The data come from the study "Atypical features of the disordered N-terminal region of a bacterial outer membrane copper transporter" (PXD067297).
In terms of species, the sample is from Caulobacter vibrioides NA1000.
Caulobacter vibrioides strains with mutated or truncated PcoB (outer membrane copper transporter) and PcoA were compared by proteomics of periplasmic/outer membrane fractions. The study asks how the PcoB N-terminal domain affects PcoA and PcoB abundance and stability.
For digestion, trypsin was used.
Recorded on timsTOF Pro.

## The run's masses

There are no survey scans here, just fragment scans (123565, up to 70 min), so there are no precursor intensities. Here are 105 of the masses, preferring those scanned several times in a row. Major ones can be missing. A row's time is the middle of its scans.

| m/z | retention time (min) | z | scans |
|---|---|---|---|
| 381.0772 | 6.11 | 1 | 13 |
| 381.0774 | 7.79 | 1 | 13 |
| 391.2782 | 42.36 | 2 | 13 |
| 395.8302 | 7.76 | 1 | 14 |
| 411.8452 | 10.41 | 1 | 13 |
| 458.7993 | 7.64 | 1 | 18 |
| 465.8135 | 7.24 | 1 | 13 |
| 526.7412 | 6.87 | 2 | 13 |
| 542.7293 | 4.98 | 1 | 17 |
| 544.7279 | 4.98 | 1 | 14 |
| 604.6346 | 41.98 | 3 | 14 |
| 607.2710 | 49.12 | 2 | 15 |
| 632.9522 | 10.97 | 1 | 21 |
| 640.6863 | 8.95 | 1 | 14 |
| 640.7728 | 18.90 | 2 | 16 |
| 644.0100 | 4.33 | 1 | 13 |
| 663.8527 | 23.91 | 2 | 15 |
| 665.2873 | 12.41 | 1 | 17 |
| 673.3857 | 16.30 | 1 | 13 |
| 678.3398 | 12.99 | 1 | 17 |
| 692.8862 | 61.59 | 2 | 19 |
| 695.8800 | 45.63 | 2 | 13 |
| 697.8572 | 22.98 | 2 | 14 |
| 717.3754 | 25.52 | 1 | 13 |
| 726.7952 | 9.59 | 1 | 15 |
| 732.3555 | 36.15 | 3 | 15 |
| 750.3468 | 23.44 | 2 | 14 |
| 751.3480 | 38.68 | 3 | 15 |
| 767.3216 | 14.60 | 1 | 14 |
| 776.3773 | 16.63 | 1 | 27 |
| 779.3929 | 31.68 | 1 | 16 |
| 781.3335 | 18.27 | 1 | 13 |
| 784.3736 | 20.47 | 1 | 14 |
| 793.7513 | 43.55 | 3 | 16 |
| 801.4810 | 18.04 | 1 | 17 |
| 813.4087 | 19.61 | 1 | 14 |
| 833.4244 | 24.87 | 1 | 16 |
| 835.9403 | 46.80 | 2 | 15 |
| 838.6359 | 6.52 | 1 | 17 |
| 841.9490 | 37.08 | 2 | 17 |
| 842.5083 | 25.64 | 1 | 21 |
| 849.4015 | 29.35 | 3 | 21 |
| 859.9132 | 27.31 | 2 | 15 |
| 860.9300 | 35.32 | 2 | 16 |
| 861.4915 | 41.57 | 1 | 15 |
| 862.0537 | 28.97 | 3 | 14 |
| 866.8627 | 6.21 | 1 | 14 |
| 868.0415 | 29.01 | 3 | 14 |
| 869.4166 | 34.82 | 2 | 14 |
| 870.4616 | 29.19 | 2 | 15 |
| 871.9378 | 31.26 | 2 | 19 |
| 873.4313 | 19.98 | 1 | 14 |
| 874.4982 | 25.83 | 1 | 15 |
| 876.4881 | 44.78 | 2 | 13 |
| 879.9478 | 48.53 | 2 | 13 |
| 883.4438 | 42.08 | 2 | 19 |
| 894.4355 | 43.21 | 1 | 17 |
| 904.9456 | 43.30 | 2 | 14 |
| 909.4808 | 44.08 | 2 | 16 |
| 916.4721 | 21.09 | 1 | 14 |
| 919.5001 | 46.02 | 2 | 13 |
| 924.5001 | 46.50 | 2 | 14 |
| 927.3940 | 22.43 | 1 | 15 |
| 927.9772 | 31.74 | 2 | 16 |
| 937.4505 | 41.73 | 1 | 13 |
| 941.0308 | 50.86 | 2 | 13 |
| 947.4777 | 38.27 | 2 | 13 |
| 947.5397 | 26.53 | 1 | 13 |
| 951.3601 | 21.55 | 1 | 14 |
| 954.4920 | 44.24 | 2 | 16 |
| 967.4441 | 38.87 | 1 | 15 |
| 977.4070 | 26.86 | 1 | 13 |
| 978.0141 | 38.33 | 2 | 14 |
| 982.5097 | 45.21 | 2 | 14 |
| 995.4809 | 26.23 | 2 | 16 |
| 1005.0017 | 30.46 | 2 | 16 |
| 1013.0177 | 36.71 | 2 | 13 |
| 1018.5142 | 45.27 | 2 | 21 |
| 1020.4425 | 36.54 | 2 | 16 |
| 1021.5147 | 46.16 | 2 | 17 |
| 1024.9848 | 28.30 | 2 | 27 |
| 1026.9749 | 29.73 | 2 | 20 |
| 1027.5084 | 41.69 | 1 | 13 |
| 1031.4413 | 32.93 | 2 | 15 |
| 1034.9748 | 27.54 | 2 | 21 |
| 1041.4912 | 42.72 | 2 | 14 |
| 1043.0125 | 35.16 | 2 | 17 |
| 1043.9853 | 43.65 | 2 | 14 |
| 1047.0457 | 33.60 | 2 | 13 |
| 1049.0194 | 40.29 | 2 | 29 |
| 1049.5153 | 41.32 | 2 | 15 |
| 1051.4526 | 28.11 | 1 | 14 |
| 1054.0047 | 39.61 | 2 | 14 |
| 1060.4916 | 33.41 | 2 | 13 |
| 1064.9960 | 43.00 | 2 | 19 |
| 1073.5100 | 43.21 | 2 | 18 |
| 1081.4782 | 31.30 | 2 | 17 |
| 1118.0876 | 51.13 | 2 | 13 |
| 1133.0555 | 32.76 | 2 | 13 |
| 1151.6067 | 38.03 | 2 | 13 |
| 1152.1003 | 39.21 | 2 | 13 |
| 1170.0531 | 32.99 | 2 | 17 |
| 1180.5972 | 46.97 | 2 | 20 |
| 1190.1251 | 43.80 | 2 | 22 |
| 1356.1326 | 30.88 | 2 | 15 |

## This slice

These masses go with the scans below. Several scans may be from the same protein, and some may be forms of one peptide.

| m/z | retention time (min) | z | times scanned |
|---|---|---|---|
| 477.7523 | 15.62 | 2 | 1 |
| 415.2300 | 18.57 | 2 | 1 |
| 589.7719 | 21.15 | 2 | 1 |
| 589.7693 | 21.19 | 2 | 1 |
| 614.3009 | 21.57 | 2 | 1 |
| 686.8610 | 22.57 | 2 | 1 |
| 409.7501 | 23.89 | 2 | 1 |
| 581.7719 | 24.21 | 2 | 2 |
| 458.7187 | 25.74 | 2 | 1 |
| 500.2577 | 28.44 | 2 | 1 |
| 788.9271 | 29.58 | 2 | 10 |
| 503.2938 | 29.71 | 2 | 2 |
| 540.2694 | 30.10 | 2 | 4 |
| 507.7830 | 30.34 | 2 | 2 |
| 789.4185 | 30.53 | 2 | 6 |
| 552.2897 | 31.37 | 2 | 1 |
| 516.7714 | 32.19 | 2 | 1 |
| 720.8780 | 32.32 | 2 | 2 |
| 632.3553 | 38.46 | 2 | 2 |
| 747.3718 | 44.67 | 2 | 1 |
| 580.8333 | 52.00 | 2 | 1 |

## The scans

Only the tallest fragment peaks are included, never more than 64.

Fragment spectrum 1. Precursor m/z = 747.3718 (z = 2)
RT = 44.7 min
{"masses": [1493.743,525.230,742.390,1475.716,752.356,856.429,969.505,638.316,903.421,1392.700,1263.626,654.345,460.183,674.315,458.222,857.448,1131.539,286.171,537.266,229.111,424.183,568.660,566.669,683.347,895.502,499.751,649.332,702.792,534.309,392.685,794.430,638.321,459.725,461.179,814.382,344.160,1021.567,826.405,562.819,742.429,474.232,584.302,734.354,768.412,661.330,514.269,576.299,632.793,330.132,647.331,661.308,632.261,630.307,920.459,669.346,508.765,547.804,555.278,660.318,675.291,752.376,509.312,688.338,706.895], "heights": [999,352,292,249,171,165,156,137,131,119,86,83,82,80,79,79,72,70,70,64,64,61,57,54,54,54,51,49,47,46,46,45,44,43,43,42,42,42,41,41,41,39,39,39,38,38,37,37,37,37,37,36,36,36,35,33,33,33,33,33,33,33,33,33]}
Proposed peptide: TPYYINPAGFTIH [80%]
Peaks accounted for:
* 1493.743 = prec
* 525.230 = b(4)
* 742.390 = y(7)
* 752.356 = b(6)
* 856.429 = y(8)
* 969.505 = y(9)
* 903.421 = b(8)-NH3
* 1392.700 = y(12)
* 537.266 = int PYYI
* 424.183 = int PYY
* 638.321 = b(5)
* 344.160 = b(3)-H2O
* 474.232 = int PAGFT
* 734.354 = b(6)-H2O
* 920.459 = b(8)
* 688.338 = y(12)-NH3++

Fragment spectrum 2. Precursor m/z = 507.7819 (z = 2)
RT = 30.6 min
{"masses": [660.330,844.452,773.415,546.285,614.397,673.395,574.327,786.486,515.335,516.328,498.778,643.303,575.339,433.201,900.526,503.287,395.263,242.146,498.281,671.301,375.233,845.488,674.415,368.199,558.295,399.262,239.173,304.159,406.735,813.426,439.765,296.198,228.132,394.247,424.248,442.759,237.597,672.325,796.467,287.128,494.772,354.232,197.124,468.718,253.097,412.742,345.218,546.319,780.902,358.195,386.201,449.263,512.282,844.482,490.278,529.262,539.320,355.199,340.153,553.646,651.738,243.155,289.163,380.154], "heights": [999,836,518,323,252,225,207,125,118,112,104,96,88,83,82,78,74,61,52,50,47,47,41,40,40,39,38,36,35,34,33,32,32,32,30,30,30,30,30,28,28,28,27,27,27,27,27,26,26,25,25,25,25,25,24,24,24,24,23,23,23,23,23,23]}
Proposed peptide: GIALNLEER [99%]
Peaks accounted for:
* 660.330 = y(5)
* 844.452 = y(7)
* 773.415 = y(6)
* 546.285 = y(4)
* 498.778 = prec-H2O++
* 643.303 = y(5)-NH3
* 433.201 = y(3)
* 242.146 = b(3)
* 304.159 = y(2)
* 228.132 = int LN
* 287.128 = y(2)-NH3
* 529.262 = y(4)-NH3

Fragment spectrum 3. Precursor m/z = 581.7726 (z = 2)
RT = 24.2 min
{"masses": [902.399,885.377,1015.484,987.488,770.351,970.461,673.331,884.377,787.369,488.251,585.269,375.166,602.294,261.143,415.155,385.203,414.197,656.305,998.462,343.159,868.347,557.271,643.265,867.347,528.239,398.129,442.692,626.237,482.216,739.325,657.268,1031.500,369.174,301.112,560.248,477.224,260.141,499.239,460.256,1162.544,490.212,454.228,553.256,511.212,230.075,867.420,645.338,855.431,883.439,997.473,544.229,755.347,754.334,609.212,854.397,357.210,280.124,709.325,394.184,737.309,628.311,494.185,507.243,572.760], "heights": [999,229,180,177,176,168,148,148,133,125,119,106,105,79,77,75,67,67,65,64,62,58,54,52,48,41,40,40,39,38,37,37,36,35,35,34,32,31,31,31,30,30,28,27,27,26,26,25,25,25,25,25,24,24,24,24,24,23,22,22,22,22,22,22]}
Proposed peptide: MKDLNANDLE [50%]; MKDLNANDIE [50%]
Leucine and isoleucine cannot be told apart here.
Peaks accounted for (first sequence):
* 902.399 = b(8)
* 885.377 = b(8)-NH3
* 1015.484 = b(9)
* 987.488 = a(9)
* 770.351 = b(7)-NH3
* 673.331 = b(6)
* 787.369 = b(7)
* 488.251 = b(4)
* 585.269 = b(5)-NH3
* 375.166 = b(3)
* 602.294 = b(5)
* 261.143 = y(2)
* 415.155 = int NAND
* 414.197 = int DLNA
* 656.305 = b(6)-NH3
* 998.462 = b(9)-NH3
* 343.159 = int DLN
* 1031.500 = y(9)
* 301.112 = int AND
* 260.141 = b(2)
* 499.239 = b(9)-H2O++
* 460.256 = a(4)
* 490.212 = y(4)
* 230.075 = int ND
* 645.338 = a(6)
* 997.473 = b(9)-H2O
* 357.210 = int KDL
* 507.243 = y(9)-H2O++
* 572.760 = prec-H2O++

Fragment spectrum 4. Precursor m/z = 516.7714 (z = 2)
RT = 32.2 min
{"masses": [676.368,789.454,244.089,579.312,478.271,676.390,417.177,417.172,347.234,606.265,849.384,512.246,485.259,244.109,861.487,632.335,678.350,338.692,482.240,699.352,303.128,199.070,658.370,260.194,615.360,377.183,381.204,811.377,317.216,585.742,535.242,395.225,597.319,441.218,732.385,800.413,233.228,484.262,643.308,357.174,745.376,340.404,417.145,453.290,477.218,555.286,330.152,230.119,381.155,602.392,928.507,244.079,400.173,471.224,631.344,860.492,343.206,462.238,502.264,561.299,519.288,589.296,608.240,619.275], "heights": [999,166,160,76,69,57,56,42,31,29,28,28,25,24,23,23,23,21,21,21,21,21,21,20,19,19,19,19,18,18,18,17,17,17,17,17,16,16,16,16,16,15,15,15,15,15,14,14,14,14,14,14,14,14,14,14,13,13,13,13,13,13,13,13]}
Proposed peptide: DGALPTMSLK [99%]
Peaks accounted for:
* 676.368 = y(6)
* 789.454 = y(7)
* 244.089 = b(3)
* 579.312 = y(5)
* 478.271 = y(4)
* 417.177 = int PTMS
* 347.234 = y(3)
* 338.692 = y(6)++
* 658.370 = y(6)-H2O
* 260.194 = y(2)
* 395.225 = y(7)++
* 357.174 = b(4)
* 555.286 = b(6)
* 860.492 = y(8)
* 561.299 = y(5)-H2O

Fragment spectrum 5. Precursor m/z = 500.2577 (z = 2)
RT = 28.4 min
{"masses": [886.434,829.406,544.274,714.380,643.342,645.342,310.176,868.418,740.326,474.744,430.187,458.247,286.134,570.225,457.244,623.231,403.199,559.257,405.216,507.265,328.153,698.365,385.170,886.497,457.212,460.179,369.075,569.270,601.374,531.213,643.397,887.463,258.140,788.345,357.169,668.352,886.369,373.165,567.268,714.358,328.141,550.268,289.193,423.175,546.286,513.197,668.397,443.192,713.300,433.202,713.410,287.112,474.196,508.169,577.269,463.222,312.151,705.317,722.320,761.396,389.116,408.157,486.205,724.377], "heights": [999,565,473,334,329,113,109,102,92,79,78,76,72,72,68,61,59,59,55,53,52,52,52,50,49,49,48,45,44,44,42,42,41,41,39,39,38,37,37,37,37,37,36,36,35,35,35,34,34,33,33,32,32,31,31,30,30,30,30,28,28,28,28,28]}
Proposed peptide: LGDAVSFYK [99%]
Peaks accounted for:
* 886.434 = y(8)
* 829.406 = y(7)
* 544.274 = y(4)
* 714.380 = y(6)
* 643.342 = y(5)
* 310.176 = y(2)
* 868.418 = y(8)-H2O
* 286.134 = b(3)
* 457.244 = y(3)
* 258.140 = a(3)

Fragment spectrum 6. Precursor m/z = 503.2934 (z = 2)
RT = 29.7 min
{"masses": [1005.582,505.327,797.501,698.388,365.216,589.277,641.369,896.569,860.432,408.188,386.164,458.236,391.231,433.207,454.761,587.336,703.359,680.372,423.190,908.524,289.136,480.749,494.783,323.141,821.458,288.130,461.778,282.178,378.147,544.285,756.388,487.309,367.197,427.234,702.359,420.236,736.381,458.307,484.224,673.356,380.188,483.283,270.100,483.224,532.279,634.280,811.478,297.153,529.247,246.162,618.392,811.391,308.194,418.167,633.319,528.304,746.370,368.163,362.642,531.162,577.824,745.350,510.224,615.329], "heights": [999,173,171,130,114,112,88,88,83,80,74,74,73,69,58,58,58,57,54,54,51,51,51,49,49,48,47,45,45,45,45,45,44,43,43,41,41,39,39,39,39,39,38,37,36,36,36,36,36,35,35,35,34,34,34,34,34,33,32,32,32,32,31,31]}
Proposed peptide: PPIGPALGQR [65%]
Peaks accounted for:
* 1005.582 = prec
* 698.388 = y(7)
* 365.216 = b(4)
* 641.369 = y(6)
* 454.761 = y(9)++
* 908.524 = y(9)
* 494.783 = prec-NH3++
* 811.478 = y(8)
* 308.194 = b(3)

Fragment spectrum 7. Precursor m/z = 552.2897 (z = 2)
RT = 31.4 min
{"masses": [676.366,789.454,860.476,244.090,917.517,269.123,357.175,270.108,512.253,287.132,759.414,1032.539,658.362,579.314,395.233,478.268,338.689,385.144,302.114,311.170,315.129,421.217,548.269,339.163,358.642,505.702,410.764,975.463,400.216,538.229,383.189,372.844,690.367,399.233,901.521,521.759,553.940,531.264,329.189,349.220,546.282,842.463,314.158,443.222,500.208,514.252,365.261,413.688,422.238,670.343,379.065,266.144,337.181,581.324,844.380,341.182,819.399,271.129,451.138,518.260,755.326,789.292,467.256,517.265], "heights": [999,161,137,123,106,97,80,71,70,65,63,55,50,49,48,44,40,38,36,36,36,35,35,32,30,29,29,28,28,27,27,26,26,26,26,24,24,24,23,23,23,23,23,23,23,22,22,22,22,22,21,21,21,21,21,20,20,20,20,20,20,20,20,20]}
Against scan 4, the neutral mass is about 71.04 Da heavier. The peaks in common include scan 4's y(4), y(5), y(6), y(6)++, y(7), y(7)++ and y(8). Moved by the same mass: scan 4's b(3) to 315.129 (b(4) here).
Proposed peptide: ADGALPTMSLK [99%]
Peaks accounted for:
* 676.366 = y(6)
* 789.454 = y(7)
* 860.476 = y(8)
* 244.090 = b(3)
* 917.517 = y(9)
* 357.175 = int DGAL
* 287.132 = a(4)
* 1032.539 = y(10)
* 658.362 = y(6)-H2O
* 579.314 = y(5)
* 395.233 = y(7)++
* 478.268 = y(4)
* 338.689 = y(6)++
* 315.129 = b(4)
* 422.238 = y(8)-NH3++
* 844.380 = b(9)

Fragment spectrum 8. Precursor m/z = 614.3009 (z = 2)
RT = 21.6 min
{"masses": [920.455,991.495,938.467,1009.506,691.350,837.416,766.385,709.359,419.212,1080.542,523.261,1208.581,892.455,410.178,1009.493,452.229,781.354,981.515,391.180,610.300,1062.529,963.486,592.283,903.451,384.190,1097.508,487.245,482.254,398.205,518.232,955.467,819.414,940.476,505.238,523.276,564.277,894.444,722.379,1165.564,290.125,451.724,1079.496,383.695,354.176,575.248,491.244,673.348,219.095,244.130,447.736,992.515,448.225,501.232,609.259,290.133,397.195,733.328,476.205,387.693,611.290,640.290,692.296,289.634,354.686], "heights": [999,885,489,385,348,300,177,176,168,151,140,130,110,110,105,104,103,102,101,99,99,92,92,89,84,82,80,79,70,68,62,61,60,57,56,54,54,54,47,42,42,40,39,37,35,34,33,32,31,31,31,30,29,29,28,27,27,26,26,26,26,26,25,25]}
Proposed peptide: NHGTLSVGATAAE [99%]
Peaks accounted for:
* 920.455 = b(10)-H2O
* 991.495 = b(11)-H2O
* 938.467 = b(10)
* 1009.506 = b(11)
* 691.350 = b(7)-H2O
* 837.416 = b(9)
* 766.385 = b(8)
* 709.359 = b(7)
* 419.212 = b(9)++
* 1080.542 = b(12)
* 523.261 = b(5)
* 410.178 = b(4)
* 981.515 = a(11)
* 391.180 = y(4)
* 610.300 = b(6)
* 1062.529 = b(12)-H2O
* 592.283 = b(6)-H2O
* 819.414 = b(9)-H2O
* 383.695 = b(8)++
* 219.095 = y(2)
* 244.130 = int SVG
* 501.232 = y(6)-H2O
* 290.133 = y(3)

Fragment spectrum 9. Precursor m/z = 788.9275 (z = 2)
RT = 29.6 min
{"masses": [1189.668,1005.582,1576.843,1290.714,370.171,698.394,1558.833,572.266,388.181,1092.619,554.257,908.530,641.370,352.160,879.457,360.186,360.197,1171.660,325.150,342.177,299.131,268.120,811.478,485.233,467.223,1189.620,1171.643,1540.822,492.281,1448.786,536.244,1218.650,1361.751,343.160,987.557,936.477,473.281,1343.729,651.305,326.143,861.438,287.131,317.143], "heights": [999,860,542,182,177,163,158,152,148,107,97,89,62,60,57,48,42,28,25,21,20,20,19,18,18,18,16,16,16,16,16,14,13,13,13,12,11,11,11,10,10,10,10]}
Proposed peptide: AGSATPSPPIGPALGQR [99%]
Peaks accounted for:
* 1189.668 = y(12)
* 1005.582 = y(10)
* 1576.843 = prec
* 1290.714 = y(13)
* 370.171 = b(5)-H2O
* 698.394 = y(7)
* 572.266 = b(7)
* 388.181 = b(5)
* 1092.619 = y(11)
* 554.257 = b(7)-H2O
* 908.530 = y(9)
* 641.370 = y(6)
* 879.457 = b(10)
* 360.186 = a(5)
* 360.197 = y(3)
* 1171.660 = y(12)-H2O
* 811.478 = y(8)
* 485.233 = b(6)
* 467.223 = b(6)-H2O
* 492.281 = int PSPPI
* 1448.786 = y(15)
* 1361.751 = y(14)
* 936.477 = b(11)
* 473.281 = y(4)
* 1343.729 = y(14)-H2O
* 651.305 = b(8)-H2O
* 861.438 = b(10)-H2O
* 287.131 = b(4)
* 317.143 = int GSAT

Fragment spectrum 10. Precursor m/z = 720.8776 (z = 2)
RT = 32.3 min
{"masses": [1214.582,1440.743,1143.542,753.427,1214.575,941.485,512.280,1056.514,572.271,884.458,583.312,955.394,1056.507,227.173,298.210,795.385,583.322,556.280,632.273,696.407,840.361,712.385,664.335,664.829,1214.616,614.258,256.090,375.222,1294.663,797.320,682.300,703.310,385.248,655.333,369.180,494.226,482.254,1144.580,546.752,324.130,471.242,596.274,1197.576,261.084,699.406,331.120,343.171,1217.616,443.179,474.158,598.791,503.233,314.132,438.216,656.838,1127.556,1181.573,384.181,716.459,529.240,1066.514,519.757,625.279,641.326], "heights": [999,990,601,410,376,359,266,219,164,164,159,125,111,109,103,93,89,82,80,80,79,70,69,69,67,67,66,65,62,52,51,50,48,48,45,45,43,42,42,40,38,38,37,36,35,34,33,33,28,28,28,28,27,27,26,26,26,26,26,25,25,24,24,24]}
Proposed peptide: LLASDGMGLAHDLK [99%]
Peaks accounted for:
* 1214.582 = y(12)
* 1440.743 = prec
* 1143.542 = y(11)
* 753.427 = y(7)
* 941.485 = y(9)
* 512.280 = y(4)
* 1056.514 = y(10)
* 572.271 = y(11)++
* 884.458 = y(8)
* 227.173 = b(2)
* 298.210 = b(3)
* 583.322 = y(5)
* 696.407 = y(6)
* 664.335 = y(13)++
* 375.222 = y(3)
* 1294.663 = b(13)
* 385.248 = b(4)
* 655.333 = y(13)-H2O++
* 482.254 = b(5)-H2O
* 324.130 = int AHD
* 471.242 = y(9)++
* 1197.576 = y(12)-NH3
* 598.791 = y(12)-H2O++
* 1181.573 = b(12)
* 1066.514 = b(11)
* 519.757 = y(10)-H2O++

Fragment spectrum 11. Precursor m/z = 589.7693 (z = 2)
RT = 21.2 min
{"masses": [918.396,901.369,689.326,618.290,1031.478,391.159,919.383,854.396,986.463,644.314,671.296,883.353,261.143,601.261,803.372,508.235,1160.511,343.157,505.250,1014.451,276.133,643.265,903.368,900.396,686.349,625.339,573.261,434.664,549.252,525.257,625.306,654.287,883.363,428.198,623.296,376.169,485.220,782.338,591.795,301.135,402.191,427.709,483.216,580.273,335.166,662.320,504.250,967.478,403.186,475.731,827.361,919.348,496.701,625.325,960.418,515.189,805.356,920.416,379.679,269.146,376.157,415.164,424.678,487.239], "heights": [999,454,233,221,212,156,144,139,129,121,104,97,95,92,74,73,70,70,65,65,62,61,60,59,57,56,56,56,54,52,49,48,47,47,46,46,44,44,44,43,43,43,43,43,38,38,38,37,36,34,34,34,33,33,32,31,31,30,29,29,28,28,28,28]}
Proposed peptide: M(ox)KDLNANDLE [50%]; M(ox)KDLNANDIE [50%]
Leucine and isoleucine cannot be told apart here.
Peaks accounted for (first sequence):
* 918.396 = b(8)
* 901.369 = b(8)-NH3
* 689.326 = b(6)
* 618.290 = b(5)
* 1031.478 = b(9)
* 391.159 = b(3)
* 854.396 = b(8)-CH4SO
* 261.143 = y(2)
* 601.261 = b(5)-NH3
* 803.372 = b(7)
* 1014.451 = b(9)-NH3
* 276.133 = b(2)
* 900.396 = b(8)-H2O
* 376.169 = y(3)
* 301.135 = b(5)-NH3++
* 402.191 = b(7)++
* 504.250 = b(4)
* 967.478 = b(9)-CH4SO
* 625.325 = b(6)-CH4SO

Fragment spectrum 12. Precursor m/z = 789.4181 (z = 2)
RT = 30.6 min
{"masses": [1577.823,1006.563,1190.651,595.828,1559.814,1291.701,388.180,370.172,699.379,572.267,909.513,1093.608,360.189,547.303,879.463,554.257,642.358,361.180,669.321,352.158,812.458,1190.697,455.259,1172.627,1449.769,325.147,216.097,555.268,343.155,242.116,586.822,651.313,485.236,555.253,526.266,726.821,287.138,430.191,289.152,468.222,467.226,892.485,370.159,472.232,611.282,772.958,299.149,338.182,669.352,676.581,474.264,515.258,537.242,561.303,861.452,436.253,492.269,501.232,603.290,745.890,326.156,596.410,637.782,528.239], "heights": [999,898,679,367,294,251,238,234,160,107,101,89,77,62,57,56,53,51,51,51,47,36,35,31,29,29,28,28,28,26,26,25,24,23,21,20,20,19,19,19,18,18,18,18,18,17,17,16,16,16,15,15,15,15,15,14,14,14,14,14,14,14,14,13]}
Relative to scan 9, the neutral mass is about 0.98 Da heavier. Recurring here: scan 9's b(4), b(5), b(6), b(7) and b(10). Shifted by that mass: that scan's y(3) to 361.180, y(4) to 474.264, y(6) to 642.358, y(7) to 699.379, y(8) to 812.458.
Proposed peptide: AGSATPSPPIGPALGQ(deam)R [98%]
Peaks accounted for:
* 1577.823 = prec
* 1006.563 = y(10)
* 1190.651 = y(12)
* 595.828 = y(12)++
* 1291.701 = y(13)
* 388.180 = b(5)
* 370.172 = b(5)-H2O
* 699.379 = y(7)
* 572.267 = b(7)
* 909.513 = y(9)
* 1093.608 = y(11)
* 360.189 = a(5)
* 547.303 = y(11)++
* 879.463 = b(10)
* 554.257 = b(7)-H2O
* 642.358 = y(6)
* 361.180 = y(3)
* 669.321 = b(8)
* 812.458 = y(8)
* 455.259 = y(9)++
* 1172.627 = y(12)-H2O
* 1449.769 = y(15)
* 216.097 = b(3)
* 586.822 = y(12)-H2O++
* 651.313 = b(8)-H2O
* 485.236 = b(6)
* 287.138 = b(4)
* 467.226 = b(6)-H2O
* 892.485 = y(9)-NH3
* 474.264 = y(4)
* 861.452 = b(10)-H2O
* 436.253 = int PIGPA

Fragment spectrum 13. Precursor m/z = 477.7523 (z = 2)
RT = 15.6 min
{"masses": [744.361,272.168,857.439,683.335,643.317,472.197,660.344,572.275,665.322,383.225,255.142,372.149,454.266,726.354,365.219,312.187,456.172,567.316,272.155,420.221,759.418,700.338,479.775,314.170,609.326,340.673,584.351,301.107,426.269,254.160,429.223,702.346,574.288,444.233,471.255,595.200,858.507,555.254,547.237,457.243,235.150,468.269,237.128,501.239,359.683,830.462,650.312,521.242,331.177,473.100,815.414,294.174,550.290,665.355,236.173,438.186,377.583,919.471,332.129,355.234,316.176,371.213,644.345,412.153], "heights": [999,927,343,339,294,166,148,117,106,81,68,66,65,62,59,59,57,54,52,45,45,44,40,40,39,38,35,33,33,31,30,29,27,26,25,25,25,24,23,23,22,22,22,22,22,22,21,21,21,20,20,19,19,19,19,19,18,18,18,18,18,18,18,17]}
Proposed peptide: PITAANDPR [99%]
Peaks accounted for:
* 744.361 = y(7)
* 272.168 = y(2)
* 857.439 = y(8)
* 683.335 = b(7)
* 643.317 = y(6)
* 572.275 = y(5)
* 665.322 = b(7)-H2O
* 383.225 = b(4)
* 255.142 = y(2)-NH3
* 372.149 = int AAND
* 454.266 = b(5)
* 726.354 = y(7)-H2O
* 365.219 = b(4)-H2O
* 312.187 = b(3)
* 420.221 = y(8)-H2O++
* 426.269 = a(5)
* 254.160 = y(2)-H2O
* 429.223 = y(8)++
* 555.254 = y(5)-NH3
* 501.239 = y(4)
* 294.174 = b(3)-H2O
* 550.290 = b(6)-H2O
* 355.234 = a(4)

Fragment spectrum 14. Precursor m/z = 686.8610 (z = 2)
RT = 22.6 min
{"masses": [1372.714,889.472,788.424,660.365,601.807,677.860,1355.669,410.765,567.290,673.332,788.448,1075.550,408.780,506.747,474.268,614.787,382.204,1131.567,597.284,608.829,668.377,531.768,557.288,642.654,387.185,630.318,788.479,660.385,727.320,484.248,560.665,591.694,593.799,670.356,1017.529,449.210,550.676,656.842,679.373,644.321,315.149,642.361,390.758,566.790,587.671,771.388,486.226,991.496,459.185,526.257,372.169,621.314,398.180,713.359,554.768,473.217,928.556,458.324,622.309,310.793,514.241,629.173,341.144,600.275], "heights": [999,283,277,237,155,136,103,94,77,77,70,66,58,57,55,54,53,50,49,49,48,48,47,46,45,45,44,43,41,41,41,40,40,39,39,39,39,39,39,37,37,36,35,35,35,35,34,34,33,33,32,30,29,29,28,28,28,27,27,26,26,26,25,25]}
Proposed peptide: LGAGGQTQSDALVR [99%]
Peaks accounted for:
* 1372.714 = prec
* 889.472 = y(8)
* 788.424 = y(7)
* 660.365 = y(6)
* 601.807 = y(12)++
* 677.860 = prec-H2O++
* 567.290 = b(7)-H2O
* 1131.567 = y(11)
* 557.288 = y(11)-H2O++
* 387.185 = int SDAL
* 630.318 = y(13)++
* 484.248 = b(6)
* 1017.529 = y(9)
* 642.361 = y(6)-H2O
* 771.388 = y(7)-NH3
* 621.314 = y(13)-H2O++
* 713.359 = b(8)

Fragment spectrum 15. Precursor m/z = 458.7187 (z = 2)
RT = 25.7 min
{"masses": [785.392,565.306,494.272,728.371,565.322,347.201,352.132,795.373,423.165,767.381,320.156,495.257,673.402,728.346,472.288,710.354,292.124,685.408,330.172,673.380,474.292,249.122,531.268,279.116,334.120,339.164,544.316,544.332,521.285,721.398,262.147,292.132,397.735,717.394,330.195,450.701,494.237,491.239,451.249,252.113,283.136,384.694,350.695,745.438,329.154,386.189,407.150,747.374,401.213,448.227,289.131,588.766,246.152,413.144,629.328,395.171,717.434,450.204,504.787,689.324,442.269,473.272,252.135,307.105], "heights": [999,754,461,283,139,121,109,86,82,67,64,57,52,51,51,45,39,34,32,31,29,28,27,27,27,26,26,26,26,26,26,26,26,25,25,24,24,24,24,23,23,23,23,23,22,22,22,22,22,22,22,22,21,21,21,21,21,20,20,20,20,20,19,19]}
Proposed peptide: MGYAFTAR [99%]
Peaks accounted for:
* 785.392 = y(7)
* 565.306 = y(5)
* 494.272 = y(4)
* 728.371 = y(6)
* 347.201 = y(3)
* 352.132 = b(3)
* 423.165 = b(4)
* 767.381 = y(7)-H2O
* 710.354 = y(6)-H2O
* 330.172 = y(3)-NH3
* 249.122 = int FT
* 334.120 = b(3)-H2O
* 246.152 = y(2)
* 395.171 = a(4)
* 450.204 = prec-NH3++

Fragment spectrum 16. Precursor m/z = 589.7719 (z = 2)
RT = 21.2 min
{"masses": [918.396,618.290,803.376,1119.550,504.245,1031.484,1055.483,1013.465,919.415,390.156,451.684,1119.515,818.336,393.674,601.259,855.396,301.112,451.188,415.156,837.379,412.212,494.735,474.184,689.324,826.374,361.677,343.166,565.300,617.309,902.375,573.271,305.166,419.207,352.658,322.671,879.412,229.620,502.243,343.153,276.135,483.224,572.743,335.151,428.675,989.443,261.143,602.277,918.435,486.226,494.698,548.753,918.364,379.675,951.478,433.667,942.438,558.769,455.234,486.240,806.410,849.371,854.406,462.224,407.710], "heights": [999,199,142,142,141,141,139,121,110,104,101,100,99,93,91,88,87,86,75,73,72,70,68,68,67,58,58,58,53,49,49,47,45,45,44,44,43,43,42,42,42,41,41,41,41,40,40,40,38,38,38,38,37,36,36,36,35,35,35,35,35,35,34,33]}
Proposed peptide: M(ox)KDLNANDLE [50%]; M(ox)KDLNANDIE [50%]
Leucine and isoleucine cannot be told apart here.
Peaks accounted for (first sequence):
* 918.396 = b(8)
* 618.290 = b(5)
* 803.376 = b(7)
* 504.245 = b(4)
* 1031.484 = b(9)
* 1013.465 = b(9)-H2O
* 393.674 = b(7)-NH3++
* 601.259 = b(5)-NH3
* 301.112 = int AND
* 451.188 = b(8)-NH3++
* 415.156 = int NAND
* 689.324 = b(6)
* 276.135 = b(2)
* 261.143 = y(2)
* 486.240 = b(4)-H2O

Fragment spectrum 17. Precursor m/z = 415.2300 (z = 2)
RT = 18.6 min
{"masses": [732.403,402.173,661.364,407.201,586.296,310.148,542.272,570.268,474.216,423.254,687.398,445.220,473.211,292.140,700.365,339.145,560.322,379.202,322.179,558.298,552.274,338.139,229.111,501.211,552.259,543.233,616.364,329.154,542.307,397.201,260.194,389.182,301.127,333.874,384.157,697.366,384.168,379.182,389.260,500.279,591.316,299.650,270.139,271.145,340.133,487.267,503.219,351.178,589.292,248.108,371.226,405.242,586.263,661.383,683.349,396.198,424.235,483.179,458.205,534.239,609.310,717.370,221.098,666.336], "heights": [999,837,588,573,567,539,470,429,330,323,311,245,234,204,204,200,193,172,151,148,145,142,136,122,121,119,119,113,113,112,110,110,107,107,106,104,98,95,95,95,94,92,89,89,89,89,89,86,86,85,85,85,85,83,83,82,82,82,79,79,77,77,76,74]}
Proposed peptide: PATHYLK [99%]
Peaks accounted for:
* 732.403 = y(6)
* 402.173 = int THY
* 661.364 = y(5)
* 407.201 = b(4)
* 310.148 = int ATH
* 542.272 = a(5)
* 570.268 = b(5)
* 423.254 = y(3)
* 473.211 = int ATHY
* 292.140 = int ATH-H2O
* 560.322 = y(4)
* 322.179 = y(5)-H2O++
* 552.259 = b(5)-H2O
* 542.307 = y(4)-H2O
* 260.194 = y(2)
* 384.168 = int THY-H2O
* 270.139 = b(3)
* 683.349 = b(6)

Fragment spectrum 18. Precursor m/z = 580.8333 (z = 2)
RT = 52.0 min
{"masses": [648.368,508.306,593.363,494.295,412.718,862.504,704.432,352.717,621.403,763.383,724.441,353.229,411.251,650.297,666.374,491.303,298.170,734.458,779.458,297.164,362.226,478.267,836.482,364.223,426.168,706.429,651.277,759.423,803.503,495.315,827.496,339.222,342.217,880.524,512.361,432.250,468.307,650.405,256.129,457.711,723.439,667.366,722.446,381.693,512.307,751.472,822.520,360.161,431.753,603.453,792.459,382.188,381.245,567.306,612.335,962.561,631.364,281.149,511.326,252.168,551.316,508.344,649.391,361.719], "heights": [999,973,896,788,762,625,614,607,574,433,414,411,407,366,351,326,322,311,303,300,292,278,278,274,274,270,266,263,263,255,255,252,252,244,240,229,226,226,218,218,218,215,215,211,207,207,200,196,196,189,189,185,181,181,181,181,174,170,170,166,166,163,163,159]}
Proposed peptide: GTPLPTVITVY [99%]
Peaks accounted for:
* 648.368 = b(7)-H2O
* 862.504 = b(9)-H2O
* 666.374 = b(7)
* 779.458 = b(8)
* 880.524 = b(9)
* 256.129 = b(3)
* 751.472 = a(8)
* 792.459 = y(7)
* 567.306 = b(6)
* 281.149 = y(2)

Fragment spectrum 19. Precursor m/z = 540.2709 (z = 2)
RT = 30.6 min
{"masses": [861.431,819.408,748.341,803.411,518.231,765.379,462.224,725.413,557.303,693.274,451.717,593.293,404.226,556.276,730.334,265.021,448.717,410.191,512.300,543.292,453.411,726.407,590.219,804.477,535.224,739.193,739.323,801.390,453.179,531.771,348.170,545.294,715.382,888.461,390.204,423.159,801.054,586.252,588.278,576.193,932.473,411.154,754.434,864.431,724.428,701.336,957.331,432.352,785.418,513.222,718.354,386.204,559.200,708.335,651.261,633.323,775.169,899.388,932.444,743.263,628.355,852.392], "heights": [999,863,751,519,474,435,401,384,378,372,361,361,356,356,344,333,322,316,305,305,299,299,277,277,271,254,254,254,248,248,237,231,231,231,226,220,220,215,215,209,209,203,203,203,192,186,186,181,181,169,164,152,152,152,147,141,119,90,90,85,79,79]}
Proposed peptide: FALDRDTLE [99%]
Peaks accounted for:
* 861.431 = y(7)
* 819.408 = b(7)
* 748.341 = y(6)
* 730.334 = y(6)-H2O
* 801.390 = b(7)-H2O
* 932.473 = b(8)
* 701.336 = b(6)-NH3
* 718.354 = b(6)
* 633.323 = y(5)

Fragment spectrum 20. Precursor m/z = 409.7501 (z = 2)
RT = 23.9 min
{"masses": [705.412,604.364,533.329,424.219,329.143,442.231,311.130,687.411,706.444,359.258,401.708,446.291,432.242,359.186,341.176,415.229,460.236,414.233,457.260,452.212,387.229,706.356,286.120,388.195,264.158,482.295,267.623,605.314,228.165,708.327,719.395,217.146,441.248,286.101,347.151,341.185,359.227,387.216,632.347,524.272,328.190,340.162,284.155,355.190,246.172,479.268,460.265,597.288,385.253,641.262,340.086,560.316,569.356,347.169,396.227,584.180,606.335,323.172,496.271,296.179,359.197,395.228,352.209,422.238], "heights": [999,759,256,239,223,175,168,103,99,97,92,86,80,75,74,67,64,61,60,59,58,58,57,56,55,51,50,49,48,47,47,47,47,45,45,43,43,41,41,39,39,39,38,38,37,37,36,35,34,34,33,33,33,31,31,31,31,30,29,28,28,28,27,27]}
Proposed peptide: ITASSLVK [98%]
Peaks accounted for:
* 705.412 = y(7)
* 604.364 = y(6)
* 533.329 = y(5)
* 442.231 = b(5)-H2O
* 687.411 = y(7)-H2O
* 359.258 = y(3)
* 446.291 = y(4)
* 432.242 = a(5)
* 460.236 = b(5)
* 347.151 = int TASS
* 355.190 = b(4)-H2O

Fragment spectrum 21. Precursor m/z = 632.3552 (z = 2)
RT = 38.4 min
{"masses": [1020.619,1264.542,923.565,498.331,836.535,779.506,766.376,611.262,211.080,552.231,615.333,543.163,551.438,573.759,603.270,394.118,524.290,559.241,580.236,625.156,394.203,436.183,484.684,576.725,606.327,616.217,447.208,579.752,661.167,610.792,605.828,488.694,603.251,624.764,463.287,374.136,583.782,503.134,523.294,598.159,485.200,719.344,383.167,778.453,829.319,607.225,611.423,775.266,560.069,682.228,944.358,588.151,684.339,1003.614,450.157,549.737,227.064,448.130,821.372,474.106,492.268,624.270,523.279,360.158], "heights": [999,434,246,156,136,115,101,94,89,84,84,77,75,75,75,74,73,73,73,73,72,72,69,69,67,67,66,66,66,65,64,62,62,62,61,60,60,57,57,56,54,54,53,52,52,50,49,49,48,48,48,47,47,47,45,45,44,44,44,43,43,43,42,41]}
Proposed peptide: DQPSGPALPIIR [99%]
Peaks accounted for:
* 1020.619 = y(10)
* 923.565 = y(9)
* 498.331 = y(4)
* 836.535 = y(8)
* 779.506 = y(7)
* 766.376 = b(8)
* 485.200 = b(5)
* 611.423 = y(5)
* 227.064 = b(2)-NH3

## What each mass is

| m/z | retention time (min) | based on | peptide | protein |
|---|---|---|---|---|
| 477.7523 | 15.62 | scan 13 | PITAANDPR | pyrF |
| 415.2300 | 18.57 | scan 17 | PATHYLK | rplK |
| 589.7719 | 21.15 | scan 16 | M(ox)KDLNANDLE (I or L uncertain) | rplK |
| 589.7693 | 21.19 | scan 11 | M(ox)KDLNANDLE (I or L uncertain) | rplK |
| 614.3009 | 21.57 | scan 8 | NHGTLSVGATAAE | CC_1201 |
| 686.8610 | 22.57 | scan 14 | LGAGGQTQSDALVR | Peptidoglycan binding domain/FecR protein (A0A0H3CEX3) |
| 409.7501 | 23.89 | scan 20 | ITASSLVK | CC_1201 |
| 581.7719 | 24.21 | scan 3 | MKDLNANDLE (I or L uncertain) | rplK |
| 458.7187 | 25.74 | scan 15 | MGYAFTAR | pyrF |
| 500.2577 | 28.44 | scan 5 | LGDAVSFYK | pyrF |
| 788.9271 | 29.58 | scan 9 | AGSATPSPPIGPALGQR | rplK |
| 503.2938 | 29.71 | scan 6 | PPIGPALGQR (uncertain) | rplK, if the peptide is right |
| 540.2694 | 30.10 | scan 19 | FALDRDTLE | DUF2491 domain-containing protein (A0A0H3C9T3) |
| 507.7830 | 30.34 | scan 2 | GIALNLEER | CC_1201 |
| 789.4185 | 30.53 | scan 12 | AGSATPSPPIGPALGQ(deam)R | rplK |
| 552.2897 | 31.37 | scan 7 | ADGALPTMSLK | CC_1201 |
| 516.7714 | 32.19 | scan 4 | DGALPTMSLK | CC_1201 |
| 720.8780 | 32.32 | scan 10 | LLASDGMGLAHDLK | pyrF |
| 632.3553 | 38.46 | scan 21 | DQPSGPALPIIR | DUF2491 domain-containing protein (A0A0H3C9T3) |
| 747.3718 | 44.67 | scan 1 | TPYYINPAGFTIH (uncertain) | CC_1201, if the peptide is right |
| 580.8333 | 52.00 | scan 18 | GTPLPTVITVY | rplK |

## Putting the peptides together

- Scans 2, 4, 7, 8 and 20: 5 peptides of Putative aldolase class 2 protein CC_1201 (CC_1201, Q9A8Z4). These scans cover residues 2-12, 69-76, 151-159 and 176-188 of its 257 residues. Scan 1 may belong here too.
- Scans 3, 9, 11, 12, 16, 17 and 18: 4 peptides of Large ribosomal subunit protein uL11 (rplK, B8H0P4). These scans cover residues 15-31, 52-62, 75-81 and 114-123 of its 143 residues. Scan 6 may belong here too.
- Scans 5, 10, 13 and 15: 4 peptides of Orotidine 5'-phosphate decarboxylase (pyrF, B8GXJ5). These scans cover residues 26-34, 39-52, 126-133 and 212-220 of its 233 residues.
- Scans 19 and 21: 2 peptides of DUF2491 domain-containing protein (CCNA_02449, A0A0H3C9T3). These scans cover residues 12-23 and 47-55 of its 217 residues.